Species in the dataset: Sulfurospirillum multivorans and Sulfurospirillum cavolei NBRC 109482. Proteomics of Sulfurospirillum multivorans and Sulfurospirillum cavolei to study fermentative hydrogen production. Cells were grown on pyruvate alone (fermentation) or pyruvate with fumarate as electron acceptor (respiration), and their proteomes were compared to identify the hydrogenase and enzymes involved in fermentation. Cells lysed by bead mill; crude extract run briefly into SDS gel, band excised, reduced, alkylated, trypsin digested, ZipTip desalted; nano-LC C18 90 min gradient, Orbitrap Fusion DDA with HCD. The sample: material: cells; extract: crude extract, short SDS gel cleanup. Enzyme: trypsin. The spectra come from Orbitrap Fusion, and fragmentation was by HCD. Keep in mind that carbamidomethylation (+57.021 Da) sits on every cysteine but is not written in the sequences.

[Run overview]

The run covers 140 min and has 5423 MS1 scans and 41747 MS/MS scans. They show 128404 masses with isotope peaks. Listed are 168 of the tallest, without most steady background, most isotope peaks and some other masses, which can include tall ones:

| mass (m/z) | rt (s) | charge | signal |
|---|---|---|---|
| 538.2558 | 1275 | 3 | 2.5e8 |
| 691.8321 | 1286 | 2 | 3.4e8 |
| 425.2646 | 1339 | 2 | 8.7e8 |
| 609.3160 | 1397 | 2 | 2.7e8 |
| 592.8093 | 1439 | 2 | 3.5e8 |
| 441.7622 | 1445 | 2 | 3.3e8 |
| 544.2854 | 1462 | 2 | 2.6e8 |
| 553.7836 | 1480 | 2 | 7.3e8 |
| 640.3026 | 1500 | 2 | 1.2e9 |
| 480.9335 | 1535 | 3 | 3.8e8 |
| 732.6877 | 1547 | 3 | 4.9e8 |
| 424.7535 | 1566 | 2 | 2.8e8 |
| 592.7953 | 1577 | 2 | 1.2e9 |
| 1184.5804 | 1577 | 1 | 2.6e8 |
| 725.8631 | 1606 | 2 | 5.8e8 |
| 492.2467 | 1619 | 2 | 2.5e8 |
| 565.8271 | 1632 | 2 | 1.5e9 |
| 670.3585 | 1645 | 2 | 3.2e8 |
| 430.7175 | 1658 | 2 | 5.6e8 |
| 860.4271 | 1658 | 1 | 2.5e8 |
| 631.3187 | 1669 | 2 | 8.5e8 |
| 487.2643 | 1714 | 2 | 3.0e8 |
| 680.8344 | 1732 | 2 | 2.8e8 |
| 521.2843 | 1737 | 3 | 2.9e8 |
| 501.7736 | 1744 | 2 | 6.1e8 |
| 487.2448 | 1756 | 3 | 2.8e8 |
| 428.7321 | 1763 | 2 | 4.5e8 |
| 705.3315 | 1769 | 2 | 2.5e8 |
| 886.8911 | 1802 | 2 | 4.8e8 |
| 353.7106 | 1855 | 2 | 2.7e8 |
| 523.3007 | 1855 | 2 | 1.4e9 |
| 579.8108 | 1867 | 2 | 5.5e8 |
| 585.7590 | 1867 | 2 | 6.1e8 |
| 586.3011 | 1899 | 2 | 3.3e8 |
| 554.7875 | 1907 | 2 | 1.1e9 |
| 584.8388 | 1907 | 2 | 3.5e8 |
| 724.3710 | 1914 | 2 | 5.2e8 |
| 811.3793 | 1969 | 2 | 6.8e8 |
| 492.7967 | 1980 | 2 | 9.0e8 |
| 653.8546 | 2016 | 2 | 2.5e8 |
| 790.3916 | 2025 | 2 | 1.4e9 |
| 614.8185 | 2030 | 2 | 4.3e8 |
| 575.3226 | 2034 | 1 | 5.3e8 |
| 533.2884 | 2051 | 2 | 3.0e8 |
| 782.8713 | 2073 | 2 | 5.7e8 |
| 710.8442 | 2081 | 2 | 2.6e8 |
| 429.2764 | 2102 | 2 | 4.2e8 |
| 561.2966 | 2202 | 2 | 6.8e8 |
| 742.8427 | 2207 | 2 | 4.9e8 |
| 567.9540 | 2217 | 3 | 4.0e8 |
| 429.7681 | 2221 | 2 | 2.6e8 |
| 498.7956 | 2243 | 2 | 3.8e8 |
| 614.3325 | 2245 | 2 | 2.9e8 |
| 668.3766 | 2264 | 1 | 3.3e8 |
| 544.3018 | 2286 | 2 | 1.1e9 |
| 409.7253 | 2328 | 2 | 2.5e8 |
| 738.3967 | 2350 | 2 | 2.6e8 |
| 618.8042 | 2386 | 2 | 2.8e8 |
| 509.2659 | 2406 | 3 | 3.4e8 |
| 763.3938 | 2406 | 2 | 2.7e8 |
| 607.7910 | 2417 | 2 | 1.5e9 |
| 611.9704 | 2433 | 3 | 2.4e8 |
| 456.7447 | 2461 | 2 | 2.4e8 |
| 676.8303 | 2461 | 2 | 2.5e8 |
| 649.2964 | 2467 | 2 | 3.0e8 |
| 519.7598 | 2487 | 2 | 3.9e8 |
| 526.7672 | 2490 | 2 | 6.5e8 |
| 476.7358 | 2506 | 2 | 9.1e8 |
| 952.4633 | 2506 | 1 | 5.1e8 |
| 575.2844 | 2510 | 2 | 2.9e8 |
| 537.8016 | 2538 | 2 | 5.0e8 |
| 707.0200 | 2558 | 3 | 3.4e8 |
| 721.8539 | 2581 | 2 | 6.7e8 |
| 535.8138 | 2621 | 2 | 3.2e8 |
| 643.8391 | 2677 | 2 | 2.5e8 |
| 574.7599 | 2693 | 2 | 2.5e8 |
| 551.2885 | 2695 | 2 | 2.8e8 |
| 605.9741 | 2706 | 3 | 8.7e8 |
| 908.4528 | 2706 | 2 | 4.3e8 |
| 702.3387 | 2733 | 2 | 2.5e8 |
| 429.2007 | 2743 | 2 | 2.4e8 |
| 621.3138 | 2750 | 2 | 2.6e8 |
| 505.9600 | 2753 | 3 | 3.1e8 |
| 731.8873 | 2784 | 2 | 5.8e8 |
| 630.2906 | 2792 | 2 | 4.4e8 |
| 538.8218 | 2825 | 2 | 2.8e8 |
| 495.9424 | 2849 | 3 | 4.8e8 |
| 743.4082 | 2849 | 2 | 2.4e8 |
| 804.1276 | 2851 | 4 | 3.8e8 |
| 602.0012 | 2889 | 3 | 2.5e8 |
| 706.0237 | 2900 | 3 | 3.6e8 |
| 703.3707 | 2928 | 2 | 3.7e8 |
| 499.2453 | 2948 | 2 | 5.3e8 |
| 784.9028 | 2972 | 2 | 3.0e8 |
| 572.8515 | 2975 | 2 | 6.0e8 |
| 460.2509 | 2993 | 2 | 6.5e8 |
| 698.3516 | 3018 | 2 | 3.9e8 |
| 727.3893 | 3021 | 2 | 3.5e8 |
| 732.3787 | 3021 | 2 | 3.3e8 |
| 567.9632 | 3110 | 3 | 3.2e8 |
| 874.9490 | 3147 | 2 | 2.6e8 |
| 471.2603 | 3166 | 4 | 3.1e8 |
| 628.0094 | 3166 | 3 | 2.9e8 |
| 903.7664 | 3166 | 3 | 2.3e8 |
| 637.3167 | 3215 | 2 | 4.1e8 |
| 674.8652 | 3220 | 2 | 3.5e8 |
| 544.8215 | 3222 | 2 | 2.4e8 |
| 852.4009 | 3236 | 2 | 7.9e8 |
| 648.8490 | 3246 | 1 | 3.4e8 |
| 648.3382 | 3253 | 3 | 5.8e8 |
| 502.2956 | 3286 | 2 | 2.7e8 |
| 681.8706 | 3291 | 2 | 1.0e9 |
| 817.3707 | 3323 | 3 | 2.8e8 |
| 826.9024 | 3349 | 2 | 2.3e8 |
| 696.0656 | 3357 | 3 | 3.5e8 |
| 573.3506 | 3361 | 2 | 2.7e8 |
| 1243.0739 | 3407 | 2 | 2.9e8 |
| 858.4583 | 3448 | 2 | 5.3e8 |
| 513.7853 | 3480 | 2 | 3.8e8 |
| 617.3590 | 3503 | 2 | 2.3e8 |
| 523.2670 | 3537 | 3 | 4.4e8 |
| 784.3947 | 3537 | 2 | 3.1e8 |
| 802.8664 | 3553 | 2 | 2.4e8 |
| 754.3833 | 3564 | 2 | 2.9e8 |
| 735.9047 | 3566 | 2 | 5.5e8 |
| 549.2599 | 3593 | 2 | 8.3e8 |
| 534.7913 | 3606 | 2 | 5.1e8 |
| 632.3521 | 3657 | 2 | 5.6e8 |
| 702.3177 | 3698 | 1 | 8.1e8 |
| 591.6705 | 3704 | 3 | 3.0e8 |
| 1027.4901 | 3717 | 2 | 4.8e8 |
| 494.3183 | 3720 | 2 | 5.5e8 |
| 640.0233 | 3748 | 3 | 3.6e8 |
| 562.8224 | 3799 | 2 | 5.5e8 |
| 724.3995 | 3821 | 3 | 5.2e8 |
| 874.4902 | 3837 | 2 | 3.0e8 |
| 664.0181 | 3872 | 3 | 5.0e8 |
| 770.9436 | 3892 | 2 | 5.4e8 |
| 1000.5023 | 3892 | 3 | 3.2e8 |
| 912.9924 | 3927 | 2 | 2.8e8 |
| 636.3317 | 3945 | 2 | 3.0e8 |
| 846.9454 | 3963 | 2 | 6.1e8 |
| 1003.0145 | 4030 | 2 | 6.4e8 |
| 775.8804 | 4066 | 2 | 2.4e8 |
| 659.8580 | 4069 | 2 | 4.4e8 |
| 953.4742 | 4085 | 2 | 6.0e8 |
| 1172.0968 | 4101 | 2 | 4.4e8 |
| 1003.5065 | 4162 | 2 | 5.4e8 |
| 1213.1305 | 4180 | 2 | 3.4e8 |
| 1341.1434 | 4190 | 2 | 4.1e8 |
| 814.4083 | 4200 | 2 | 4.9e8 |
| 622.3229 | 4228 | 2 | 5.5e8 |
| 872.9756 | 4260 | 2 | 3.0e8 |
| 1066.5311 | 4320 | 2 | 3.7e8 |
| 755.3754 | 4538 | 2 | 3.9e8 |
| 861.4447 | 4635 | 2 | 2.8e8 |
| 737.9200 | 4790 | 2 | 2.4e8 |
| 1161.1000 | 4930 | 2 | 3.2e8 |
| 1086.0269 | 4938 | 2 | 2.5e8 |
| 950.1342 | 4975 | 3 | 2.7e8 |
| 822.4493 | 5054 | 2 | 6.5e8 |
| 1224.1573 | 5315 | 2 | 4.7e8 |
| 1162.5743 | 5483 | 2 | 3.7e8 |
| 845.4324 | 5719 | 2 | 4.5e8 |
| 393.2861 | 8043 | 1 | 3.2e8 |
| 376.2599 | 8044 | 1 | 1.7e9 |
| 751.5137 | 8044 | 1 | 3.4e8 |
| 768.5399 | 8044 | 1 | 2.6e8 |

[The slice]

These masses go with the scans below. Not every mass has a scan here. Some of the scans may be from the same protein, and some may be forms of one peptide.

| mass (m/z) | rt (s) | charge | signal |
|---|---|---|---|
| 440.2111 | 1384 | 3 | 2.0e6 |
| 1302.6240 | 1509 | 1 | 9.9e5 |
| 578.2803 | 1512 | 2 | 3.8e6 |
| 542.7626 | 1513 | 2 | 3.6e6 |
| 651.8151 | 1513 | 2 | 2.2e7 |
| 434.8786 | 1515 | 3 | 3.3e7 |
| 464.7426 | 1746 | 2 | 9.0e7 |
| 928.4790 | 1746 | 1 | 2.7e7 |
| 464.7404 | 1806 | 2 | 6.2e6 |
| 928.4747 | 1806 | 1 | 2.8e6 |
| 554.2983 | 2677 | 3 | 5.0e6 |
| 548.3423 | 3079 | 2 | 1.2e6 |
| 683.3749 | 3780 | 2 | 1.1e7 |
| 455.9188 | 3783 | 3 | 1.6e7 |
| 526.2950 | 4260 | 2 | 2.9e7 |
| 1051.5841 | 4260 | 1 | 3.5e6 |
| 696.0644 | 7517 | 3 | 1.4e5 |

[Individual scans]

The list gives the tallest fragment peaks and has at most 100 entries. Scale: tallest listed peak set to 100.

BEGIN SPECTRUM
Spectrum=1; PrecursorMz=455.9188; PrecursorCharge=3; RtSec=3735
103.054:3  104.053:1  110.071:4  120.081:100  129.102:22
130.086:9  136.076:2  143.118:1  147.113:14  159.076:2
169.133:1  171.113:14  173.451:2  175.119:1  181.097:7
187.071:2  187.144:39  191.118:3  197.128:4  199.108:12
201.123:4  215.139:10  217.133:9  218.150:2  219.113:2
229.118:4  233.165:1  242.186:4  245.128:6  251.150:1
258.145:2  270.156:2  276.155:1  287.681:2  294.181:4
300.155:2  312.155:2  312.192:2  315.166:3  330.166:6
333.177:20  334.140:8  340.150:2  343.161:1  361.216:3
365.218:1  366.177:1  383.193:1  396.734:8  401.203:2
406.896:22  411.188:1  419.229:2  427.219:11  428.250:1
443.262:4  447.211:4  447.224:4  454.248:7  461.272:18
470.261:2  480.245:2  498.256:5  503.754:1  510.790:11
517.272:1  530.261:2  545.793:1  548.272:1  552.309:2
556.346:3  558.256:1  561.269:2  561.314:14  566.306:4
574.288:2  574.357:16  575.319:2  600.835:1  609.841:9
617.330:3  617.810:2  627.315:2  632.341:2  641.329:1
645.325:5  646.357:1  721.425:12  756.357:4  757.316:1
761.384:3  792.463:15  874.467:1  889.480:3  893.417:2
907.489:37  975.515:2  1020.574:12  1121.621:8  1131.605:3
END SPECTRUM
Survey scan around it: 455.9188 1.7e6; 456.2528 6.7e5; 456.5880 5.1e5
Fragment ions: 147.113 y(1) +K | 276.155 y(2) +E | 333.177 y(3) +G | 461.272 y(4) +K | 574.357 y(5) +L | 287.681 y(5)^2 | 721.425 y(6) +F | 361.216 y(6)^2 | 792.463 y(7) +A | 396.734 y(7)^2 | 907.489 y(8) +D | 454.248 y(8)^2 | 1020.574 y(9) +L | 510.790 y(9)^2 | 1121.621 y(10) +T | 561.314 y(10)^2 | 609.841 y(11)^2 +P | 406.896 y(11)^3 | 245.128 b(2) +FP | 574.288 b(5) +TLD | 645.325 b(6) +A | 129.102 y(1)-18 | 130.086 y(1)-17 | 258.145 y(2)-18 | 315.166 y(3)-18 | 443.262 y(4)-18 | 556.346 y(5)-18 | 889.480 y(8)-18 | 552.309 y(10)-18^2 | 600.835 y(11)-18^2 | 627.315 b(6)-18 | 217.133 a(2) | 617.330 a(6) | 159.076 int. DA-28 | 171.113 int. PT-28 | 181.097 int. PT-18 | 187.071 int. DA | 187.144 int. TL-28 | 191.118 int. AF-28 | 197.128 int. TL-18 | 199.108 int. PT | 201.123 int. LD-28 | 215.139 int. TL | 219.113 int. AF | 229.118 int. LD | 242.186 int. LK | 294.181 int. PTL-18 | 300.155 int. LDA | 312.155 int. TLD-18 | 312.192 int. PTL | 330.166 int. TLD | 334.140 int. DAF | 401.203 int. TLDA | 427.219 int. PTLD | 428.250 int. LKGE | 447.224 int. LDAF | 498.256 int. PTLDA | 120.081 imm F
Match: FPTLDAFLKGEK
Estimated confidence: 99%
Source protein: Cytochrome C (SMUL_3262, A0AA86ARJ9)

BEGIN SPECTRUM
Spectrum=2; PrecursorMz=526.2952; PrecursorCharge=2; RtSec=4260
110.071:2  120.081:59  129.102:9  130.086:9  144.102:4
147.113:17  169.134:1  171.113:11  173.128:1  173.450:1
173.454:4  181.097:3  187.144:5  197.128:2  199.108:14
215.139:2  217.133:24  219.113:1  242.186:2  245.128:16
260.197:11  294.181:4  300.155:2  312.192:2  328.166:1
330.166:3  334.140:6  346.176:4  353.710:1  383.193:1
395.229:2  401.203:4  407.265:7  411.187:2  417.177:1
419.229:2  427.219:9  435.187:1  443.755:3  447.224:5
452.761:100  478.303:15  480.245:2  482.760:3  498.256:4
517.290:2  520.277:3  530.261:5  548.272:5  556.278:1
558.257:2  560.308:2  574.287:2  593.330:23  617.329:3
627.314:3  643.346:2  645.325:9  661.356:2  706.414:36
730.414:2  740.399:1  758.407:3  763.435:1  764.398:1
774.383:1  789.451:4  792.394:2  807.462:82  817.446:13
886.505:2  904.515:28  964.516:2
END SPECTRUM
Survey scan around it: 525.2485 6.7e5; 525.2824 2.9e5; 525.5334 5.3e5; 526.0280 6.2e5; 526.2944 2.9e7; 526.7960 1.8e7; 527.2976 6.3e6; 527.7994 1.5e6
Compared with scan 1, this peptide measures about 314.16 Da lighter. Recurring here: scan 1's b(2), b(5), b(6) and y(1). Shifted by that mass: that scan's y(5) to 260.197 (y(2) here), y(6) to 407.265 (y(3) here), y(7) to 478.303 (y(4) here), y(8) to 593.330 (y(5) here), y(9) to 706.414 (y(6) here).
Fragment ions: 147.113 y(1) +K | 260.197 y(2) +L | 407.265 y(3) +F | 478.303 y(4) +A | 593.330 y(5) +D | 706.414 y(6) +L | 353.710 y(6)^2 | 807.462 y(7) +T | 904.515 y(8) +P | 452.761 y(8)^2 | 245.128 b(2) +FP | 346.176 b(3) +T | 574.287 b(5) +LD | 645.325 b(6) +A | 792.394 b(7) +F | 129.102 y(1)-18 | 130.086 y(1)-17 | 242.186 y(2)-18 | 789.451 y(7)-18 | 395.229 y(7)-18^2 | 886.505 y(8)-18 | 443.755 y(8)-18^2 | 328.166 b(3)-18 | 556.278 b(5)-18 | 627.314 b(6)-18 | 774.383 b(7)-18 | 217.133 a(2) | 617.329 a(6) | 764.398 a(7) | 517.290 precursor-18^2 | 171.113 int. PT-28 | 181.097 int. PT-18 | 187.144 int. TL-28 | 197.128 int. TL-18 | 199.108 int. PT | 215.139 int. TL | 219.113 int. AF | 294.181 int. PTL-18 | 300.155 int. LDA | 312.192 int. PTL | 330.166 int. TLD | 334.140 int. DAF | 401.203 int. TLDA | 427.219 int. PTLD | 447.224 int. LDAF | 498.256 int. PTLDA | 120.081 imm F
Match: FPTLDAFLK
Estimated confidence: 99%
Source protein: Cytochrome C (SMUL_3262, A0AA86ARJ9)

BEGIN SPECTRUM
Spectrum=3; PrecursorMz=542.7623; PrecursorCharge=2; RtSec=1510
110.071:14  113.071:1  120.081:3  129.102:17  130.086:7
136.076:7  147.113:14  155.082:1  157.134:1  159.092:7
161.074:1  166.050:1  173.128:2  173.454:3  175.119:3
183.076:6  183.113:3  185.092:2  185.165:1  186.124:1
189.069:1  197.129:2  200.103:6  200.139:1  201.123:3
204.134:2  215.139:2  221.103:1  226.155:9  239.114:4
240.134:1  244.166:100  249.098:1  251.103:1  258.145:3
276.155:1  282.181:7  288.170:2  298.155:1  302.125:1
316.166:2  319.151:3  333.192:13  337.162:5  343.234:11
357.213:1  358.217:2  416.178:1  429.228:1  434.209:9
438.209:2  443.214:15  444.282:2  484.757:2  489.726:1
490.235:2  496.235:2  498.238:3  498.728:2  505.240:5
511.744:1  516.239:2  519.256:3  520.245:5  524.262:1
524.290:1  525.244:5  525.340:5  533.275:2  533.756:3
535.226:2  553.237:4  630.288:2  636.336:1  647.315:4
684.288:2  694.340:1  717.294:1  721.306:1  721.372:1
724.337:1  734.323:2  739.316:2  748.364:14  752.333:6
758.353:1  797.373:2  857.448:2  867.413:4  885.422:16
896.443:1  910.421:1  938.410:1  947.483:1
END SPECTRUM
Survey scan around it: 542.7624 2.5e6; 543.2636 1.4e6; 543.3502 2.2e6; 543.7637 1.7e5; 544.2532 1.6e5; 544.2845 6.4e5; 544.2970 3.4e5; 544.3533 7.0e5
Fragment ions: 147.113 y(1) +K | 333.192 y(2) +W | 519.256 y(4) +GE | 647.315 y(5) +Q | 748.364 y(6) +T | 885.422 y(7) +H | 443.214 y(7)^2 | 200.103 b(2) +AQ | 337.162 b(3) +H | 438.209 b(4) +T | 752.333 b(7) +QGE | 938.410 b(8) +W | 129.102 y(1)-18 | 130.086 y(1)-17 | 316.166 y(2)-17 | 630.288 y(5)-17 | 867.413 y(7)-18 | 434.209 y(7)-18^2 | 498.238 y(8)-18^2 | 498.728 y(8)-17^2 | 183.076 b(2)-17 | 319.151 b(3)-18 | 734.323 b(7)-18 | 724.337 a(7) | 910.421 a(8) | 533.756 precursor-18^2 | 416.178 int. TQGE | 110.071 imm H | 159.092 imm W
Match: AQHTQGEWK
Estimated confidence: 99%
Source protein: Cytochrome C (SMUL_3262, A0AA86ARJ9)

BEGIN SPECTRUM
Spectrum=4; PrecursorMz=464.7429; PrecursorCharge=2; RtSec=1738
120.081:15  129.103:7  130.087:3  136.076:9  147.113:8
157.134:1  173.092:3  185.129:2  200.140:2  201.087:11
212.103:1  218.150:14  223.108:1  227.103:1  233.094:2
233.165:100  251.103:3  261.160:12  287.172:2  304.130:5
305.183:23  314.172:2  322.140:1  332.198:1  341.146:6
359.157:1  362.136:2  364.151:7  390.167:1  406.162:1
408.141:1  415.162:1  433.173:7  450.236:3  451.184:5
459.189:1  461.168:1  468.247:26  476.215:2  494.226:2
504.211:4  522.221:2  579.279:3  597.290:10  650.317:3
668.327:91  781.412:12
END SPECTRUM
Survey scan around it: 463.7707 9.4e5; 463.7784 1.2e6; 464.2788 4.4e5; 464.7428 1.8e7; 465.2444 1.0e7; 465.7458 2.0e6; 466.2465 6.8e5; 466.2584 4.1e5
Fragment ions: 147.113 y(1) +K | 218.150 y(2) +A | 305.183 y(3) +S | 468.247 y(4) +Y | 597.290 y(5) +E | 668.327 y(6) +A | 781.412 y(7) +I | 261.160 b(2) +FI | 332.198 b(3) +A | 129.103 y(1)-18 | 130.087 y(1)-17 | 200.140 y(2)-18 | 287.172 y(3)-18 | 450.236 y(4)-18 | 579.279 y(5)-18 | 650.317 y(6)-18 | 233.165 a(2) | 157.134 int. IA-28 | 173.092 int. AE-28 | 185.129 int. IA | 201.087 int. AE | 223.108 int. YS-28 | 233.094 int. YS-18 | 251.103 int. YS | 304.130 int. YSA-18 | 314.172 int. IAE | 322.140 int. YSA | 364.151 int. AEY | 451.184 int. AEYS | 120.081 imm F | 136.076 imm Y
Match: FIAEYSAK
Estimated confidence: 99%
Source protein: Cytochrome C (SMUL_3262, A0AA86ARJ9)

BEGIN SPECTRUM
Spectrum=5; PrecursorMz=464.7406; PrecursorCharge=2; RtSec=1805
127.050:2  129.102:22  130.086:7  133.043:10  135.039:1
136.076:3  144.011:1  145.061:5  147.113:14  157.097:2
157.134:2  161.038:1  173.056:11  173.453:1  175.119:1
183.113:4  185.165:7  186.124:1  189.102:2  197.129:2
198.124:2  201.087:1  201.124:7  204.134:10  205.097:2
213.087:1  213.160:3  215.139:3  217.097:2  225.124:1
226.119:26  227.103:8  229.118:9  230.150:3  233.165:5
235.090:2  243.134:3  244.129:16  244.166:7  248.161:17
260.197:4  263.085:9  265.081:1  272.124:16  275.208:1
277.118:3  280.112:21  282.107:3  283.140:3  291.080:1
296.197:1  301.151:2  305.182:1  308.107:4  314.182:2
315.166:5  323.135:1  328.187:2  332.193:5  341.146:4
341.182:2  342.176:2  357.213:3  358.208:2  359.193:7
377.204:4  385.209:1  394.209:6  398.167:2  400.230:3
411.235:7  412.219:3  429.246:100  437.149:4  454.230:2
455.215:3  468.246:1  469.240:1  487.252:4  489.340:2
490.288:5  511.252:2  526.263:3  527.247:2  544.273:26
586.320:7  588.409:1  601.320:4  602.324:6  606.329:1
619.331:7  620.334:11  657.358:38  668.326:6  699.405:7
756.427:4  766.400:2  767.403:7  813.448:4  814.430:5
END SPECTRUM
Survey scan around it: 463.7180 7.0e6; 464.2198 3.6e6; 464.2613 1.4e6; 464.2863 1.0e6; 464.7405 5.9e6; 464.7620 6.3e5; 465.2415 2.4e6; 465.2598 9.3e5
Same precursor as scan 4. Recurring here: scan 4's y(1), y(3), y(4) and y(6).
Fragment ions: 147.113 y(1) +K | 305.182 y(3) +SA | 468.246 y(4) +Y | 668.326 y(6) +AE | 129.102 y(1)-18 | 130.086 y(1)-17 | 201.124 y(2)-17 | 233.165 a(2) | 136.076 imm Y
Match: FIAEYSAK
Estimated confidence: 90%
Source protein: Cytochrome C (SMUL_3262, A0AA86ARJ9)
Probably mixed in: CFEIETK, charge 2, m/z 463.72; its peaks: 248.161 y(2) | 308.107 b(2) | 377.204 y(3) | 437.149 b(3) | 490.288 y(4) | 619.331 y(5) | 766.400 y(6)

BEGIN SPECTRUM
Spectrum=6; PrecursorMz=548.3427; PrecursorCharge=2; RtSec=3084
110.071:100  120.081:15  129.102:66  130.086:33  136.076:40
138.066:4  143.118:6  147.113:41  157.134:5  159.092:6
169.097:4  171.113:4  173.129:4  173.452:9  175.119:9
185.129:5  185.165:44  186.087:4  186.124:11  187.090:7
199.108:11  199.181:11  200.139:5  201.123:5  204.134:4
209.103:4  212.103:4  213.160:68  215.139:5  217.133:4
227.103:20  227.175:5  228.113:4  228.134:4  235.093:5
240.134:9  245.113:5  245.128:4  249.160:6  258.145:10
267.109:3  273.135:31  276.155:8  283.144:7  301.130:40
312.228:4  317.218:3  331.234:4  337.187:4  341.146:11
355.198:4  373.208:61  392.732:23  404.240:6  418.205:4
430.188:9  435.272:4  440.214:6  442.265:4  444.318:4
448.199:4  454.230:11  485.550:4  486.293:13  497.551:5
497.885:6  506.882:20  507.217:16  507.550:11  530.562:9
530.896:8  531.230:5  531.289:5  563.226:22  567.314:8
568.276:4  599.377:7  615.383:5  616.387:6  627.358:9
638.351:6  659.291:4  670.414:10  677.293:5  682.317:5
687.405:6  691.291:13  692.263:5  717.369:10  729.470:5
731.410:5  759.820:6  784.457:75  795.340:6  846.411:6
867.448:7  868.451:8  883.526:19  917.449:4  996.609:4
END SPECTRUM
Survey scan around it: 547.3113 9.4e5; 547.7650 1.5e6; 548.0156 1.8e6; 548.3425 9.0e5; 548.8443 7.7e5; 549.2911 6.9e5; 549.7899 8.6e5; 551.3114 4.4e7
Fragment ions: 147.113 y(1) +K | 331.234 y(3) +LA | 444.318 y(4) +L | 687.405 y(6) +NE | 784.457 y(7) +P | 392.732 y(7)^2 | 883.526 y(8) +V | 442.265 y(8)^2 | 996.609 y(9) +L | 213.160 b(2) +VL | 312.228 b(3) +V | 129.102 y(1)-18 | 130.086 y(1)-17 | 200.139 y(2)-18 | 201.123 y(2)-17 | 185.165 a(2) | 341.146 int. PNE | 440.214 int. VPNE | 454.230 int. PNEL | 567.314 int. PNELL | 638.351 int. PNELLA
Match: VLVPNELLAK
Estimated confidence: 99%
Source protein: Competence protein ComM (comM, A0AA86DZC9)

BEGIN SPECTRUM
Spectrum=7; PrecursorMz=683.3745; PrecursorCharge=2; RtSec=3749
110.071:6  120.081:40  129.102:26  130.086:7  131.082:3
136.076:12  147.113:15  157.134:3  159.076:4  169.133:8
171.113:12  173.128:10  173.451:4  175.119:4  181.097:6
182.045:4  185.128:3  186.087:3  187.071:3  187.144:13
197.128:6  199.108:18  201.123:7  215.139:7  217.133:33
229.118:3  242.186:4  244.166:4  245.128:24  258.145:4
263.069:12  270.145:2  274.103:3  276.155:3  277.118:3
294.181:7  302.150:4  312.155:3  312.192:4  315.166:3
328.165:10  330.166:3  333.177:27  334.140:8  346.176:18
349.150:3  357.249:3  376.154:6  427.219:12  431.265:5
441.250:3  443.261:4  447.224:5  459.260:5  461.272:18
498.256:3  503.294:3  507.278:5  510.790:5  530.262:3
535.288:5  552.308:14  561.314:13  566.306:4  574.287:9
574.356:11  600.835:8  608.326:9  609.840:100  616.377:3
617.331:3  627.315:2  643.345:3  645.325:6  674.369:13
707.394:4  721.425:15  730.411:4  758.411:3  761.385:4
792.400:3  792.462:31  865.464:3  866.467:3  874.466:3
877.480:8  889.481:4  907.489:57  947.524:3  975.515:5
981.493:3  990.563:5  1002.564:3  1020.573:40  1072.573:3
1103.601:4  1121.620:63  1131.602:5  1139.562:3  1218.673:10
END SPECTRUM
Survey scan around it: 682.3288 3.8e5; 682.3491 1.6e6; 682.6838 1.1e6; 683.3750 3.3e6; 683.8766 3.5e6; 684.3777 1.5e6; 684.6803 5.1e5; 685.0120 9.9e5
The same neutral mass as scan 1, at another charge and at about the same time. Shared peaks include that scan's y(6), y(7), y(8), y(9), y(9)^2, y(10), y(10)^2 and y(11)^2.
Fragment ions: 147.113 y(1) +K | 276.155 y(2) +E | 333.177 y(3) +G | 461.272 y(4) +K | 574.356 y(5) +L | 721.425 y(6) +F | 792.462 y(7) +A | 907.489 y(8) +D | 1020.573 y(9) +L | 510.790 y(9)^2 | 1121.620 y(10) +T | 561.314 y(10)^2 | 1218.673 y(11) +P | 609.840 y(11)^2 | 245.128 b(2) +FP | 346.176 b(3) +T | 459.260 b(4) +L | 574.287 b(5) +D | 645.325 b(6) +A | 792.400 b(7) +F | 129.102 y(1)-18 | 130.086 y(1)-17 | 258.145 y(2)-18 | 315.166 y(3)-18 | 443.261 y(4)-18 | 889.481 y(8)-18 | 1002.564 y(9)-18 | 1103.601 y(10)-18 | 552.308 y(10)-18^2 | 600.835 y(11)-18^2 | 328.165 b(3)-18 | 441.250 b(4)-18 | 627.315 b(6)-18 | 217.133 a(2) | 431.265 a(4) | 617.331 a(6) | 674.369 precursor-18^2 | 159.076 int. DA-28 | 171.113 int. PT-28 | 181.097 int. PT-18 | 187.071 int. DA | 187.144 int. TL-28 | 197.128 int. TL-18 | 199.108 int. PT | 201.123 int. LD-28 | 215.139 int. TL | 229.118 int. LD | 242.186 int. LK | 294.181 int. PTL-18 | 312.155 int. TLD-18 | 312.192 int. PTL | 330.166 int. TLD | 334.140 int. DAF | 427.219 int. PTLD | 447.224 int. LDAF | 498.256 int. PTLDA | 120.081 imm F
Match: FPTLDAFLKGEK
Estimated confidence: 99%
Source protein: Cytochrome C (SMUL_3262, A0AA86ARJ9)

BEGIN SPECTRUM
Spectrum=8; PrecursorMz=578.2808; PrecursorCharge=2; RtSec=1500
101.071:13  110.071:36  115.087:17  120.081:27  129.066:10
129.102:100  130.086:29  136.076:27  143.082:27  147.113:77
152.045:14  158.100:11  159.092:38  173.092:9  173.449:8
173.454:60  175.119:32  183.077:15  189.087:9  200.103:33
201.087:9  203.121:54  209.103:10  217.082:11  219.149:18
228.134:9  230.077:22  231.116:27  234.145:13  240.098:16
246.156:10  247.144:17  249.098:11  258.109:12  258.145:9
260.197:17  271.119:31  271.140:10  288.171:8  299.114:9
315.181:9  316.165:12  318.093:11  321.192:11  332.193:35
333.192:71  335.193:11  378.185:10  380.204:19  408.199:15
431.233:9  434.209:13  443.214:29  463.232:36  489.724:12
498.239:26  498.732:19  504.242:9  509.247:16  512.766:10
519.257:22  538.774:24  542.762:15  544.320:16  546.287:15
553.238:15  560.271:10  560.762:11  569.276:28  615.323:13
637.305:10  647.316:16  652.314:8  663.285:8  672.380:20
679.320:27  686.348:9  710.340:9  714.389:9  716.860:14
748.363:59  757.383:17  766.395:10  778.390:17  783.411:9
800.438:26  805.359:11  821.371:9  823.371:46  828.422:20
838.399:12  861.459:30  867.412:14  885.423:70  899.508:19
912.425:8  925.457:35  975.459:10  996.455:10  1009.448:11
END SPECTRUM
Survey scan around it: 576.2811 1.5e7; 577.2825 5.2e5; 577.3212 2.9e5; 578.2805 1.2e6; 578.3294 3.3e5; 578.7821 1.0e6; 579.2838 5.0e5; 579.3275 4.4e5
Compared with scan 3, this peptide measures about 71.04 Da heavier. The two peak together, so the shorter may have broken off the longer in the ion source. Recurring here: scan 3's y(1), y(2), y(4), y(5), y(6), y(7) and y(7)^2. Moved by the same mass: scan 3's b(2) to 271.140 (b(3) here), b(3) to 408.199 (b(4) here), b(4) to 509.247 (b(5) here), b(7) to 823.371 (b(8) here), b(8) to 1009.448 (b(9) here).
Fragment ions: 147.113 y(1) +K | 333.192 y(2) +W | 519.257 y(4) +GE | 647.316 y(5) +Q | 748.363 y(6) +T | 885.423 y(7) +H | 443.214 y(7)^2 | 542.762 y(9)^2 +AQ | 143.082 b(2) +AA | 271.140 b(3) +Q | 408.199 b(4) +H | 509.247 b(5) +T | 637.305 b(6) +Q | 823.371 b(8) +GE | 1009.448 b(9) +W | 129.102 y(1)-18 | 130.086 y(1)-17 | 315.181 y(2)-18 | 316.165 y(2)-17 | 867.412 y(7)-18 | 434.209 y(7)-18^2 | 996.455 y(8)-17 | 498.239 y(8)-18^2 | 498.732 y(8)-17^2 | 805.359 b(8)-18 | 115.087 a(2) | 380.204 a(4) | 569.276 precursor-18^2 | 101.071 imm Q | 110.071 imm H | 159.092 imm W
Match: AAQHTQGEWK
Estimated confidence: 99%
Source protein: Cytochrome C (SMUL_3262, A0AA86ARJ9)

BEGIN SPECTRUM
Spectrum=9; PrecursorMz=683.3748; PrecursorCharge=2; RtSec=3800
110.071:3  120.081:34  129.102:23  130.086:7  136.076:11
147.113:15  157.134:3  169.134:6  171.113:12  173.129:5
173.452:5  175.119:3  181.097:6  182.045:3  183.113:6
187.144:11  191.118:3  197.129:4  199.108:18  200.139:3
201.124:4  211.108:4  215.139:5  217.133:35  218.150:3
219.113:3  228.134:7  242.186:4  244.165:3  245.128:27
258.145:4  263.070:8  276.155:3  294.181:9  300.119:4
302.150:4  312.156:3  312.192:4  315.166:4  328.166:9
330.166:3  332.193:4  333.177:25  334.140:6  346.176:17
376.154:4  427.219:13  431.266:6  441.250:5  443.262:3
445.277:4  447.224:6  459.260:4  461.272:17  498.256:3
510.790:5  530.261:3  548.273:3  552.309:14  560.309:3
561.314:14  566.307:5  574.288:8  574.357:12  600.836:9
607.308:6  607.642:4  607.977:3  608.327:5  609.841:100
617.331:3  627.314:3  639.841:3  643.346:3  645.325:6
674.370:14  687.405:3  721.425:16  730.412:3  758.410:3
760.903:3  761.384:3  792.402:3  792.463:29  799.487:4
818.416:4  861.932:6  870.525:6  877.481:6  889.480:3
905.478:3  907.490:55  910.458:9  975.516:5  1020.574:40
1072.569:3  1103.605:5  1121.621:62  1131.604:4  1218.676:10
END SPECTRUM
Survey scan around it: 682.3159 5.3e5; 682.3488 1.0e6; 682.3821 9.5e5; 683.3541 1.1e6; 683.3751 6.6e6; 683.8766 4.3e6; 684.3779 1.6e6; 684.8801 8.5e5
The same neutral mass as scan 1, in a different charge state. Shared peaks include that scan's y(6), y(7), y(8), y(9), y(9)^2, y(10), y(10)^2 and y(11)^2.
Fragment ions: 147.113 y(1) +K | 276.155 y(2) +E | 333.177 y(3) +G | 461.272 y(4) +K | 574.357 y(5) +L | 721.425 y(6) +F | 792.463 y(7) +A | 907.490 y(8) +D | 1020.574 y(9) +L | 510.790 y(9)^2 | 1121.621 y(10) +T | 561.314 y(10)^2 | 1218.676 y(11) +P | 609.841 y(11)^2 | 245.128 b(2) +FP | 346.176 b(3) +T | 459.260 b(4) +L | 574.288 b(5) +D | 645.325 b(6) +A | 905.478 b(8) +FL | 129.102 y(1)-18 | 130.086 y(1)-17 | 258.145 y(2)-18 | 315.166 y(3)-18 | 443.262 y(4)-18 | 889.480 y(8)-18 | 1103.605 y(10)-18 | 552.309 y(10)-18^2 | 600.836 y(11)-18^2 | 328.166 b(3)-18 | 441.250 b(4)-18 | 627.314 b(6)-18 | 217.133 a(2) | 431.266 a(4) | 617.331 a(6) | 877.481 a(8) | 674.370 precursor-18^2 | 171.113 int. PT-28 | 181.097 int. PT-18 | 187.144 int. TL-28 | 191.118 int. AF-28 | 197.129 int. TL-18 | 199.108 int. PT | 215.139 int. TL | 219.113 int. AF | 242.186 int. LK | 294.181 int. PTL-18 | 312.156 int. TLD-18 | 312.192 int. PTL | 330.166 int. TLD | 334.140 int. DAF | 427.219 int. PTLD | 447.224 int. LDAF | 498.256 int. PTLDA | 120.081 imm F
Match: FPTLDAFLKGEK
Estimated confidence: 99%
Source protein: Cytochrome C (SMUL_3262, A0AA86ARJ9)

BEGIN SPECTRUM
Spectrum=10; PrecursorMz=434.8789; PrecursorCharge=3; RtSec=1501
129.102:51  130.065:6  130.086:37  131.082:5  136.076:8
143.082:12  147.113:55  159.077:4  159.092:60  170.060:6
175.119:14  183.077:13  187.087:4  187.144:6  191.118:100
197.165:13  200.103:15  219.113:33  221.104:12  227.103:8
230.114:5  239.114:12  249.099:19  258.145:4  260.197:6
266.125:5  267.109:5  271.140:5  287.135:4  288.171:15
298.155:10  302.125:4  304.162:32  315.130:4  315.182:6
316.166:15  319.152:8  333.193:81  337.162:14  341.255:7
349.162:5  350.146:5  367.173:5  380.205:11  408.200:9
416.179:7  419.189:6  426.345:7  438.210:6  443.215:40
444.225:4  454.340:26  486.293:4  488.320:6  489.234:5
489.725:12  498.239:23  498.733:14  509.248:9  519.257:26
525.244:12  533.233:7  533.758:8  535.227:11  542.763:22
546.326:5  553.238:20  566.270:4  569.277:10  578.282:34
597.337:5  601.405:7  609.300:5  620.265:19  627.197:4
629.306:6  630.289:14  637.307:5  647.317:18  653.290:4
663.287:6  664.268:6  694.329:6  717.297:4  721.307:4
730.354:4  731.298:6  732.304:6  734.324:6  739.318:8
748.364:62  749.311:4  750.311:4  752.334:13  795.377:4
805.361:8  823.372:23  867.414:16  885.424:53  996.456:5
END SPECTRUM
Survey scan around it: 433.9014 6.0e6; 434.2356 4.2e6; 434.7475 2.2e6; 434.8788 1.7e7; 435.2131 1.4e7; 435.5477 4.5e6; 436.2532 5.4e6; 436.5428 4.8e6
Against scan 8, this peptide measures about 147.07 Da heavier. The peaks in common include scan 8's y(1), y(2), y(4), y(5), y(6), y(7), y(7)^2 and y(9)^2.
Fragment ions: 147.113 y(1) +K | 333.193 y(2) +W | 519.257 y(4) +GE | 647.317 y(5) +Q | 748.364 y(6) +T | 885.424 y(7) +H | 443.215 y(7)^2 | 542.763 y(9)^2 +AQ | 578.282 y(10)^2 +A | 219.113 b(2) +FA | 129.102 y(1)-18 | 130.086 y(1)-17 | 315.182 y(2)-18 | 316.166 y(2)-17 | 444.225 y(3)-18 | 629.306 y(5)-18 | 630.289 y(5)-17 | 730.354 y(6)-18 | 867.414 y(7)-18 | 996.456 y(8)-17 | 498.239 y(8)-18^2 | 498.733 y(8)-17^2 | 533.758 y(9)-18^2 | 569.277 y(10)-18^2 | 191.118 a(2) | 143.082 int. AA | 200.103 int. AQ | 221.104 int. HT-18 | 230.114 int. TQ | 239.114 int. HT | 266.125 int. QH | 271.140 int. AAQ | 287.135 int. TQG | 315.130 int. QGE | 337.162 int. AQH | 349.162 int. QHT-18 | 367.173 int. QHT | 408.200 int. AAQH | 416.179 int. TQGE | 438.210 int. AQHT | 159.092 imm W
Match: FAAQHTQGEWK
Estimated confidence: 99%
Source protein: Cytochrome C (SMUL_3262, A0AA86ARJ9)

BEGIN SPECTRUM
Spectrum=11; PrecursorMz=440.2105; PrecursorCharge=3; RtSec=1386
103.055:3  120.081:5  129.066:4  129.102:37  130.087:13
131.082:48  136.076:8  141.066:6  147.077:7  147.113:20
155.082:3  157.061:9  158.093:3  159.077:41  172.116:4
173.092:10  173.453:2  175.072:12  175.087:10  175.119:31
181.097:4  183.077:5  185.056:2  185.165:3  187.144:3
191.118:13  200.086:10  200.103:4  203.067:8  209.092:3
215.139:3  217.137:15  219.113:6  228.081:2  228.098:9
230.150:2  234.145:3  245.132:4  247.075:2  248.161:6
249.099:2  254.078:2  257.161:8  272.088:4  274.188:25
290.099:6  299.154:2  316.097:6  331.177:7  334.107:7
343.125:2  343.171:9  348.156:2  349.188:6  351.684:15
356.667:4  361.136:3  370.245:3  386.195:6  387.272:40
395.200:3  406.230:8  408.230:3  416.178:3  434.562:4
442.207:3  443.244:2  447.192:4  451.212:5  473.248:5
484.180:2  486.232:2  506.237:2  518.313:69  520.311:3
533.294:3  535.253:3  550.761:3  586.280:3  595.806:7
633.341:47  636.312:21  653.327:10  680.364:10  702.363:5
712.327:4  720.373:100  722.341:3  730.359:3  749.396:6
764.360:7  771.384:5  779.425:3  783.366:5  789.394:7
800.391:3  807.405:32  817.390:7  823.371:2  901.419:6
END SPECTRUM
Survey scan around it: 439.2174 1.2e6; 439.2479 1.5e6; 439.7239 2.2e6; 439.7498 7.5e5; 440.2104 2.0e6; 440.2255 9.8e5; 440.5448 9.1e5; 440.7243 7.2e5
Fragment ions: 147.113 y(1) +K | 349.188 y(2) +W[Oxidation] | 535.253 y(4) +GE | 764.360 y(6) +TQ | 901.419 y(7) +H | 451.212 y(7)^2 | 550.761 y(9)^2 +AQ | 586.280 y(10)^2 +A | 219.113 b(2) +FA | 129.102 y(1)-18 | 130.087 y(1)-17 | 331.177 y(2)-18 | 442.207 y(7)-18^2 | 506.237 y(8)-18^2 | 191.118 a(2) | 120.081 imm F
Match: FAAQHTQGEW[Oxidation]K
Estimated confidence: 40%
Source protein: Cytochrome C (SMUL_3262, A0AA86ARJ9), if the peptide is right

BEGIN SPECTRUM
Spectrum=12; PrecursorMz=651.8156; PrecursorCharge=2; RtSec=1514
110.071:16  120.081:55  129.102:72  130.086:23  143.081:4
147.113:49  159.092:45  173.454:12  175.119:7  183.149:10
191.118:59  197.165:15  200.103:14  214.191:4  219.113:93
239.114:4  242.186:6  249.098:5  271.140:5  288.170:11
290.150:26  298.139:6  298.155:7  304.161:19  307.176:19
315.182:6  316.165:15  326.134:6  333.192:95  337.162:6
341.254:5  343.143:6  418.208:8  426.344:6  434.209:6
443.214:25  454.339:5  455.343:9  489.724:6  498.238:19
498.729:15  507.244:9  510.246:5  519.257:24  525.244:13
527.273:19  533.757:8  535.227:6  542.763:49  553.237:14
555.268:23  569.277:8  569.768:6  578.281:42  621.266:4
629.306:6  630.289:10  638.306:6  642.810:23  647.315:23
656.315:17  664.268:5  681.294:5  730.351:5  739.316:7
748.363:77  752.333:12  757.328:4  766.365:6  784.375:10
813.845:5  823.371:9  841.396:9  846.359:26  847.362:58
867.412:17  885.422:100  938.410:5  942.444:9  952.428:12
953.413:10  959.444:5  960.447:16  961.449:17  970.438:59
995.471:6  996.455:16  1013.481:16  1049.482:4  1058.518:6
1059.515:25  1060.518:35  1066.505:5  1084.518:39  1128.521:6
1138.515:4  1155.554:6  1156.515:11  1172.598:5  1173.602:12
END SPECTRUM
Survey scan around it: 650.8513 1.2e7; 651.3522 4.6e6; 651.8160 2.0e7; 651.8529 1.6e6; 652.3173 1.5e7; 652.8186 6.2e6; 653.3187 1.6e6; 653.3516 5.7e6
Same neutral mass as scan 10, at another charge and at about the same time. The peaks in common include scan 10's y(2), y(4), y(5), y(6), y(7), y(7)^2, y(9)^2 and y(10)^2.
Fragment ions: 147.113 y(1) +K | 333.192 y(2) +W | 519.257 y(4) +GE | 647.315 y(5) +Q | 748.363 y(6) +T | 885.422 y(7) +H | 443.214 y(7)^2 | 1013.481 y(8) +Q | 507.244 y(8)^2 | 1084.518 y(9) +A | 542.763 y(9)^2 | 1155.554 y(10) +A | 578.281 y(10)^2 | 219.113 b(2) +FA | 290.150 b(3) +A | 418.208 b(4) +Q | 555.268 b(5) +H | 656.315 b(6) +T | 784.375 b(7) +Q | 841.396 b(8) +G | 970.438 b(9) +E | 1156.515 b(10) +W | 129.102 y(1)-18 | 130.086 y(1)-17 | 315.182 y(2)-18 | 316.165 y(2)-17 | 629.306 y(5)-18 | 630.289 y(5)-17 | 730.351 y(6)-18 | 867.412 y(7)-18 | 434.209 y(7)-18^2 | 995.471 y(8)-18 | 996.455 y(8)-17 | 498.238 y(8)-18^2 | 498.729 y(8)-17^2 | 1066.505 y(9)-18 | 533.757 y(9)-18^2 | 569.277 y(10)-18^2 | 569.768 y(10)-17^2 | 638.306 b(6)-18 | 766.365 b(7)-18 | 952.428 b(9)-18 | 953.413 b(9)-17 | 1138.515 b(10)-18 | 191.118 a(2) | 527.273 a(5) | 942.444 a(9) | 1128.521 a(10) | 642.810 precursor-18^2 | 143.081 int. AA | 200.103 int. AQ | 239.114 int. HT | 271.140 int. AAQ | 337.162 int. AQH | 110.071 imm H | 120.081 imm F | 159.092 imm W
Match: FAAQHTQGEWK
Estimated confidence: 99%
Source protein: Cytochrome C (SMUL_3262, A0AA86ARJ9)
Probably mixed in: KIVLPESNDER, charge 2, m/z 650.35; its peaks: 175.119 y(1) | 242.186 b(2) | 304.161 y(2) | 341.254 b(3) | 454.339 b(4) | 846.359 y(7) | 959.444 y(8) | 1058.518 y(9)

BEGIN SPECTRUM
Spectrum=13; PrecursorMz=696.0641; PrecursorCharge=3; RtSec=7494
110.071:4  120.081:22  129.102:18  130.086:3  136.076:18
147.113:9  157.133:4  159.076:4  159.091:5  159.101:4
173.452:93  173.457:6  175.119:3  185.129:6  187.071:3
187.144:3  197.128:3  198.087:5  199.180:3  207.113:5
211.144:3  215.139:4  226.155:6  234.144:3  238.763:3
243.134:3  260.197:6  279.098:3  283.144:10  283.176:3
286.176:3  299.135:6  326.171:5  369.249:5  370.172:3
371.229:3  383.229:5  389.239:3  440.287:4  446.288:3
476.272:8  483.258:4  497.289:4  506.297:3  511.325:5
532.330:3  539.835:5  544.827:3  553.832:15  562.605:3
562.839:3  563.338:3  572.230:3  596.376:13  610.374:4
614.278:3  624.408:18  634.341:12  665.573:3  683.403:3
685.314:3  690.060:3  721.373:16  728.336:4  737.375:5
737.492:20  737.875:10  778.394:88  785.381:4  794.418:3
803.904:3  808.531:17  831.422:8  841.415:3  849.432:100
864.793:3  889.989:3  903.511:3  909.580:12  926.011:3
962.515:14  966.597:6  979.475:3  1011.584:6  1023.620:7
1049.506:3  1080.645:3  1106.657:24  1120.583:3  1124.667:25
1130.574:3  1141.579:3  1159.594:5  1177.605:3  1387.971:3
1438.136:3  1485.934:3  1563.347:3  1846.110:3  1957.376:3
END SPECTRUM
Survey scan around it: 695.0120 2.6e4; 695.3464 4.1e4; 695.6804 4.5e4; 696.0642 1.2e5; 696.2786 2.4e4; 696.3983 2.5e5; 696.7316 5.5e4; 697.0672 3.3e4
Fragment ions: no ion series assigned
Match: no reliable match

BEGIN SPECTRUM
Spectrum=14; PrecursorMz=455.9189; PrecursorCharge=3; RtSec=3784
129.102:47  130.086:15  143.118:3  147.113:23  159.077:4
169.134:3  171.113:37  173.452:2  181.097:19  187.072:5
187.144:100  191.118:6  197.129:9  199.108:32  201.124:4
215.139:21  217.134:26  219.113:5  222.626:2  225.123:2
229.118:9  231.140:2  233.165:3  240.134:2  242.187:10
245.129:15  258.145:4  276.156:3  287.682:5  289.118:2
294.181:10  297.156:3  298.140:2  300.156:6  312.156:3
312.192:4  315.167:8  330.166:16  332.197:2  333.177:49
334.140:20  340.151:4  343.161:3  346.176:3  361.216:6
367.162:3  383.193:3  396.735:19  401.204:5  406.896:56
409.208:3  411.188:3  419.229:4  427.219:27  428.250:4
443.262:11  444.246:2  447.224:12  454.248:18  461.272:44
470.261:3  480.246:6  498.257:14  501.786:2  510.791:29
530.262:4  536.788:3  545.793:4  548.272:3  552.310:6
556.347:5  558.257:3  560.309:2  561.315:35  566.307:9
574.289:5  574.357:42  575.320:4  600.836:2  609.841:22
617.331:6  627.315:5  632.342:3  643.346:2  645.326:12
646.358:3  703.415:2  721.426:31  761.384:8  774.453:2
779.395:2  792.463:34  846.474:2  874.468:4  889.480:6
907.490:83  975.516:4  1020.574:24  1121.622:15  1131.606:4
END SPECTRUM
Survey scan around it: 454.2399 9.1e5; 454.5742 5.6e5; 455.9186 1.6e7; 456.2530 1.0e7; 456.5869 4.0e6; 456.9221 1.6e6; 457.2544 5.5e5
The same neutral mass as scan 9, at another charge and at about the same time. The peaks in common include that scan's y(6), y(7), y(8), y(9), y(9)^2, y(10), y(10)^2 and y(11)^2.
Fragment ions: 147.113 y(1) +K | 276.156 y(2) +E | 333.177 y(3) +G | 461.272 y(4) +K | 231.140 y(4)^2 | 574.357 y(5) +L | 287.682 y(5)^2 | 721.426 y(6) +F | 361.216 y(6)^2 | 792.463 y(7) +A | 396.735 y(7)^2 | 907.490 y(8) +D | 454.248 y(8)^2 | 1020.574 y(9) +L | 510.791 y(9)^2 | 1121.622 y(10) +T | 561.315 y(10)^2 | 609.841 y(11)^2 +P | 406.896 y(11)^3 | 245.129 b(2) +FP | 346.176 b(3) +T | 574.289 b(5) +LD | 645.326 b(6) +A | 129.102 y(1)-18 | 130.086 y(1)-17 | 258.145 y(2)-18 | 315.167 y(3)-18 | 443.262 y(4)-18 | 444.246 y(4)-17 | 222.626 y(4)-17^2 | 556.347 y(5)-18 | 703.415 y(6)-18 | 774.453 y(7)-18 | 889.480 y(8)-18 | 501.786 y(9)-18^2 | 552.310 y(10)-18^2 | 600.836 y(11)-18^2 | 627.315 b(6)-18 | 217.134 a(2) | 617.331 a(6) | 159.077 int. DA-28 | 171.113 int. PT-28 | 181.097 int. PT-18 | 187.072 int. DA | 187.144 int. TL-28 | 191.118 int. AF-28 | 197.129 int. TL-18 | 199.108 int. PT | 201.124 int. LD-28 | 215.139 int. TL | 219.113 int. AF | 229.118 int. LD | 242.187 int. LK | 294.181 int. PTL-18 | 300.156 int. LDA | 312.156 int. TLD-18 | 312.192 int. PTL | 330.166 int. TLD | 332.197 int. AFL | 334.140 int. DAF | 401.204 int. TLDA | 427.219 int. PTLD | 428.250 int. LKGE | 447.224 int. LDAF | 498.257 int. PTLDA
Match: FPTLDAFLKGEK
Estimated confidence: 99%
Source protein: Cytochrome C (SMUL_3262, A0AA86ARJ9)

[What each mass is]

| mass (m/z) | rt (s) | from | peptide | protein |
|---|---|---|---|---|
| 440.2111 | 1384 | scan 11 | FAAQHTQGEW[Oxidation]K (only a guess) | Cytochrome C (A0AA86ARJ9), if the peptide is right |
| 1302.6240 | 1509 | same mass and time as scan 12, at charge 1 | FAAQHTQGEWK | Cytochrome C (A0AA86ARJ9) |
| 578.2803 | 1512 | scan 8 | AAQHTQGEWK | Cytochrome C (A0AA86ARJ9) |
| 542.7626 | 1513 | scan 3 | AQHTQGEWK | Cytochrome C (A0AA86ARJ9) |
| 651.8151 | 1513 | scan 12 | FAAQHTQGEWK | Cytochrome C (A0AA86ARJ9) |
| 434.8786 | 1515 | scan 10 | FAAQHTQGEWK | Cytochrome C (A0AA86ARJ9) |
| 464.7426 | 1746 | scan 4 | FIAEYSAK | Cytochrome C (A0AA86ARJ9) |
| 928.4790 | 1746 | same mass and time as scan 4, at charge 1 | FIAEYSAK | Cytochrome C (A0AA86ARJ9) |
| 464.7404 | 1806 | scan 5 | FIAEYSAK | Cytochrome C (A0AA86ARJ9) |
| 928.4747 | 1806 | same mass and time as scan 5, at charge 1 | FIAEYSAK | Cytochrome C (A0AA86ARJ9) |
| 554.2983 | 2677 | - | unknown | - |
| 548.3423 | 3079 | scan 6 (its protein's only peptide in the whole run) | VLVPNELLAK | comM (rests on one peptide) |
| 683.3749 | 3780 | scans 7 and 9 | FPTLDAFLKGEK | Cytochrome C (A0AA86ARJ9) |
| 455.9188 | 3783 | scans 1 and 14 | FPTLDAFLKGEK | Cytochrome C (A0AA86ARJ9) |
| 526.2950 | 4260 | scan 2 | FPTLDAFLK | Cytochrome C (A0AA86ARJ9) |
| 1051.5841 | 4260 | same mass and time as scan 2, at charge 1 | FPTLDAFLK | Cytochrome C (A0AA86ARJ9) |
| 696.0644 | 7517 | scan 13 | unknown | - |

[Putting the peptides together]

- Scans 1, 2, 3, 4, 5, 7, 8, 9, 10, 12 and 14: 6 peptides of Cytochrome C (SMUL_3262, A0AA86ARJ9). These scans cover residues 48-58 and 68-87 of its 112 residues. Scan 11 may belong here too.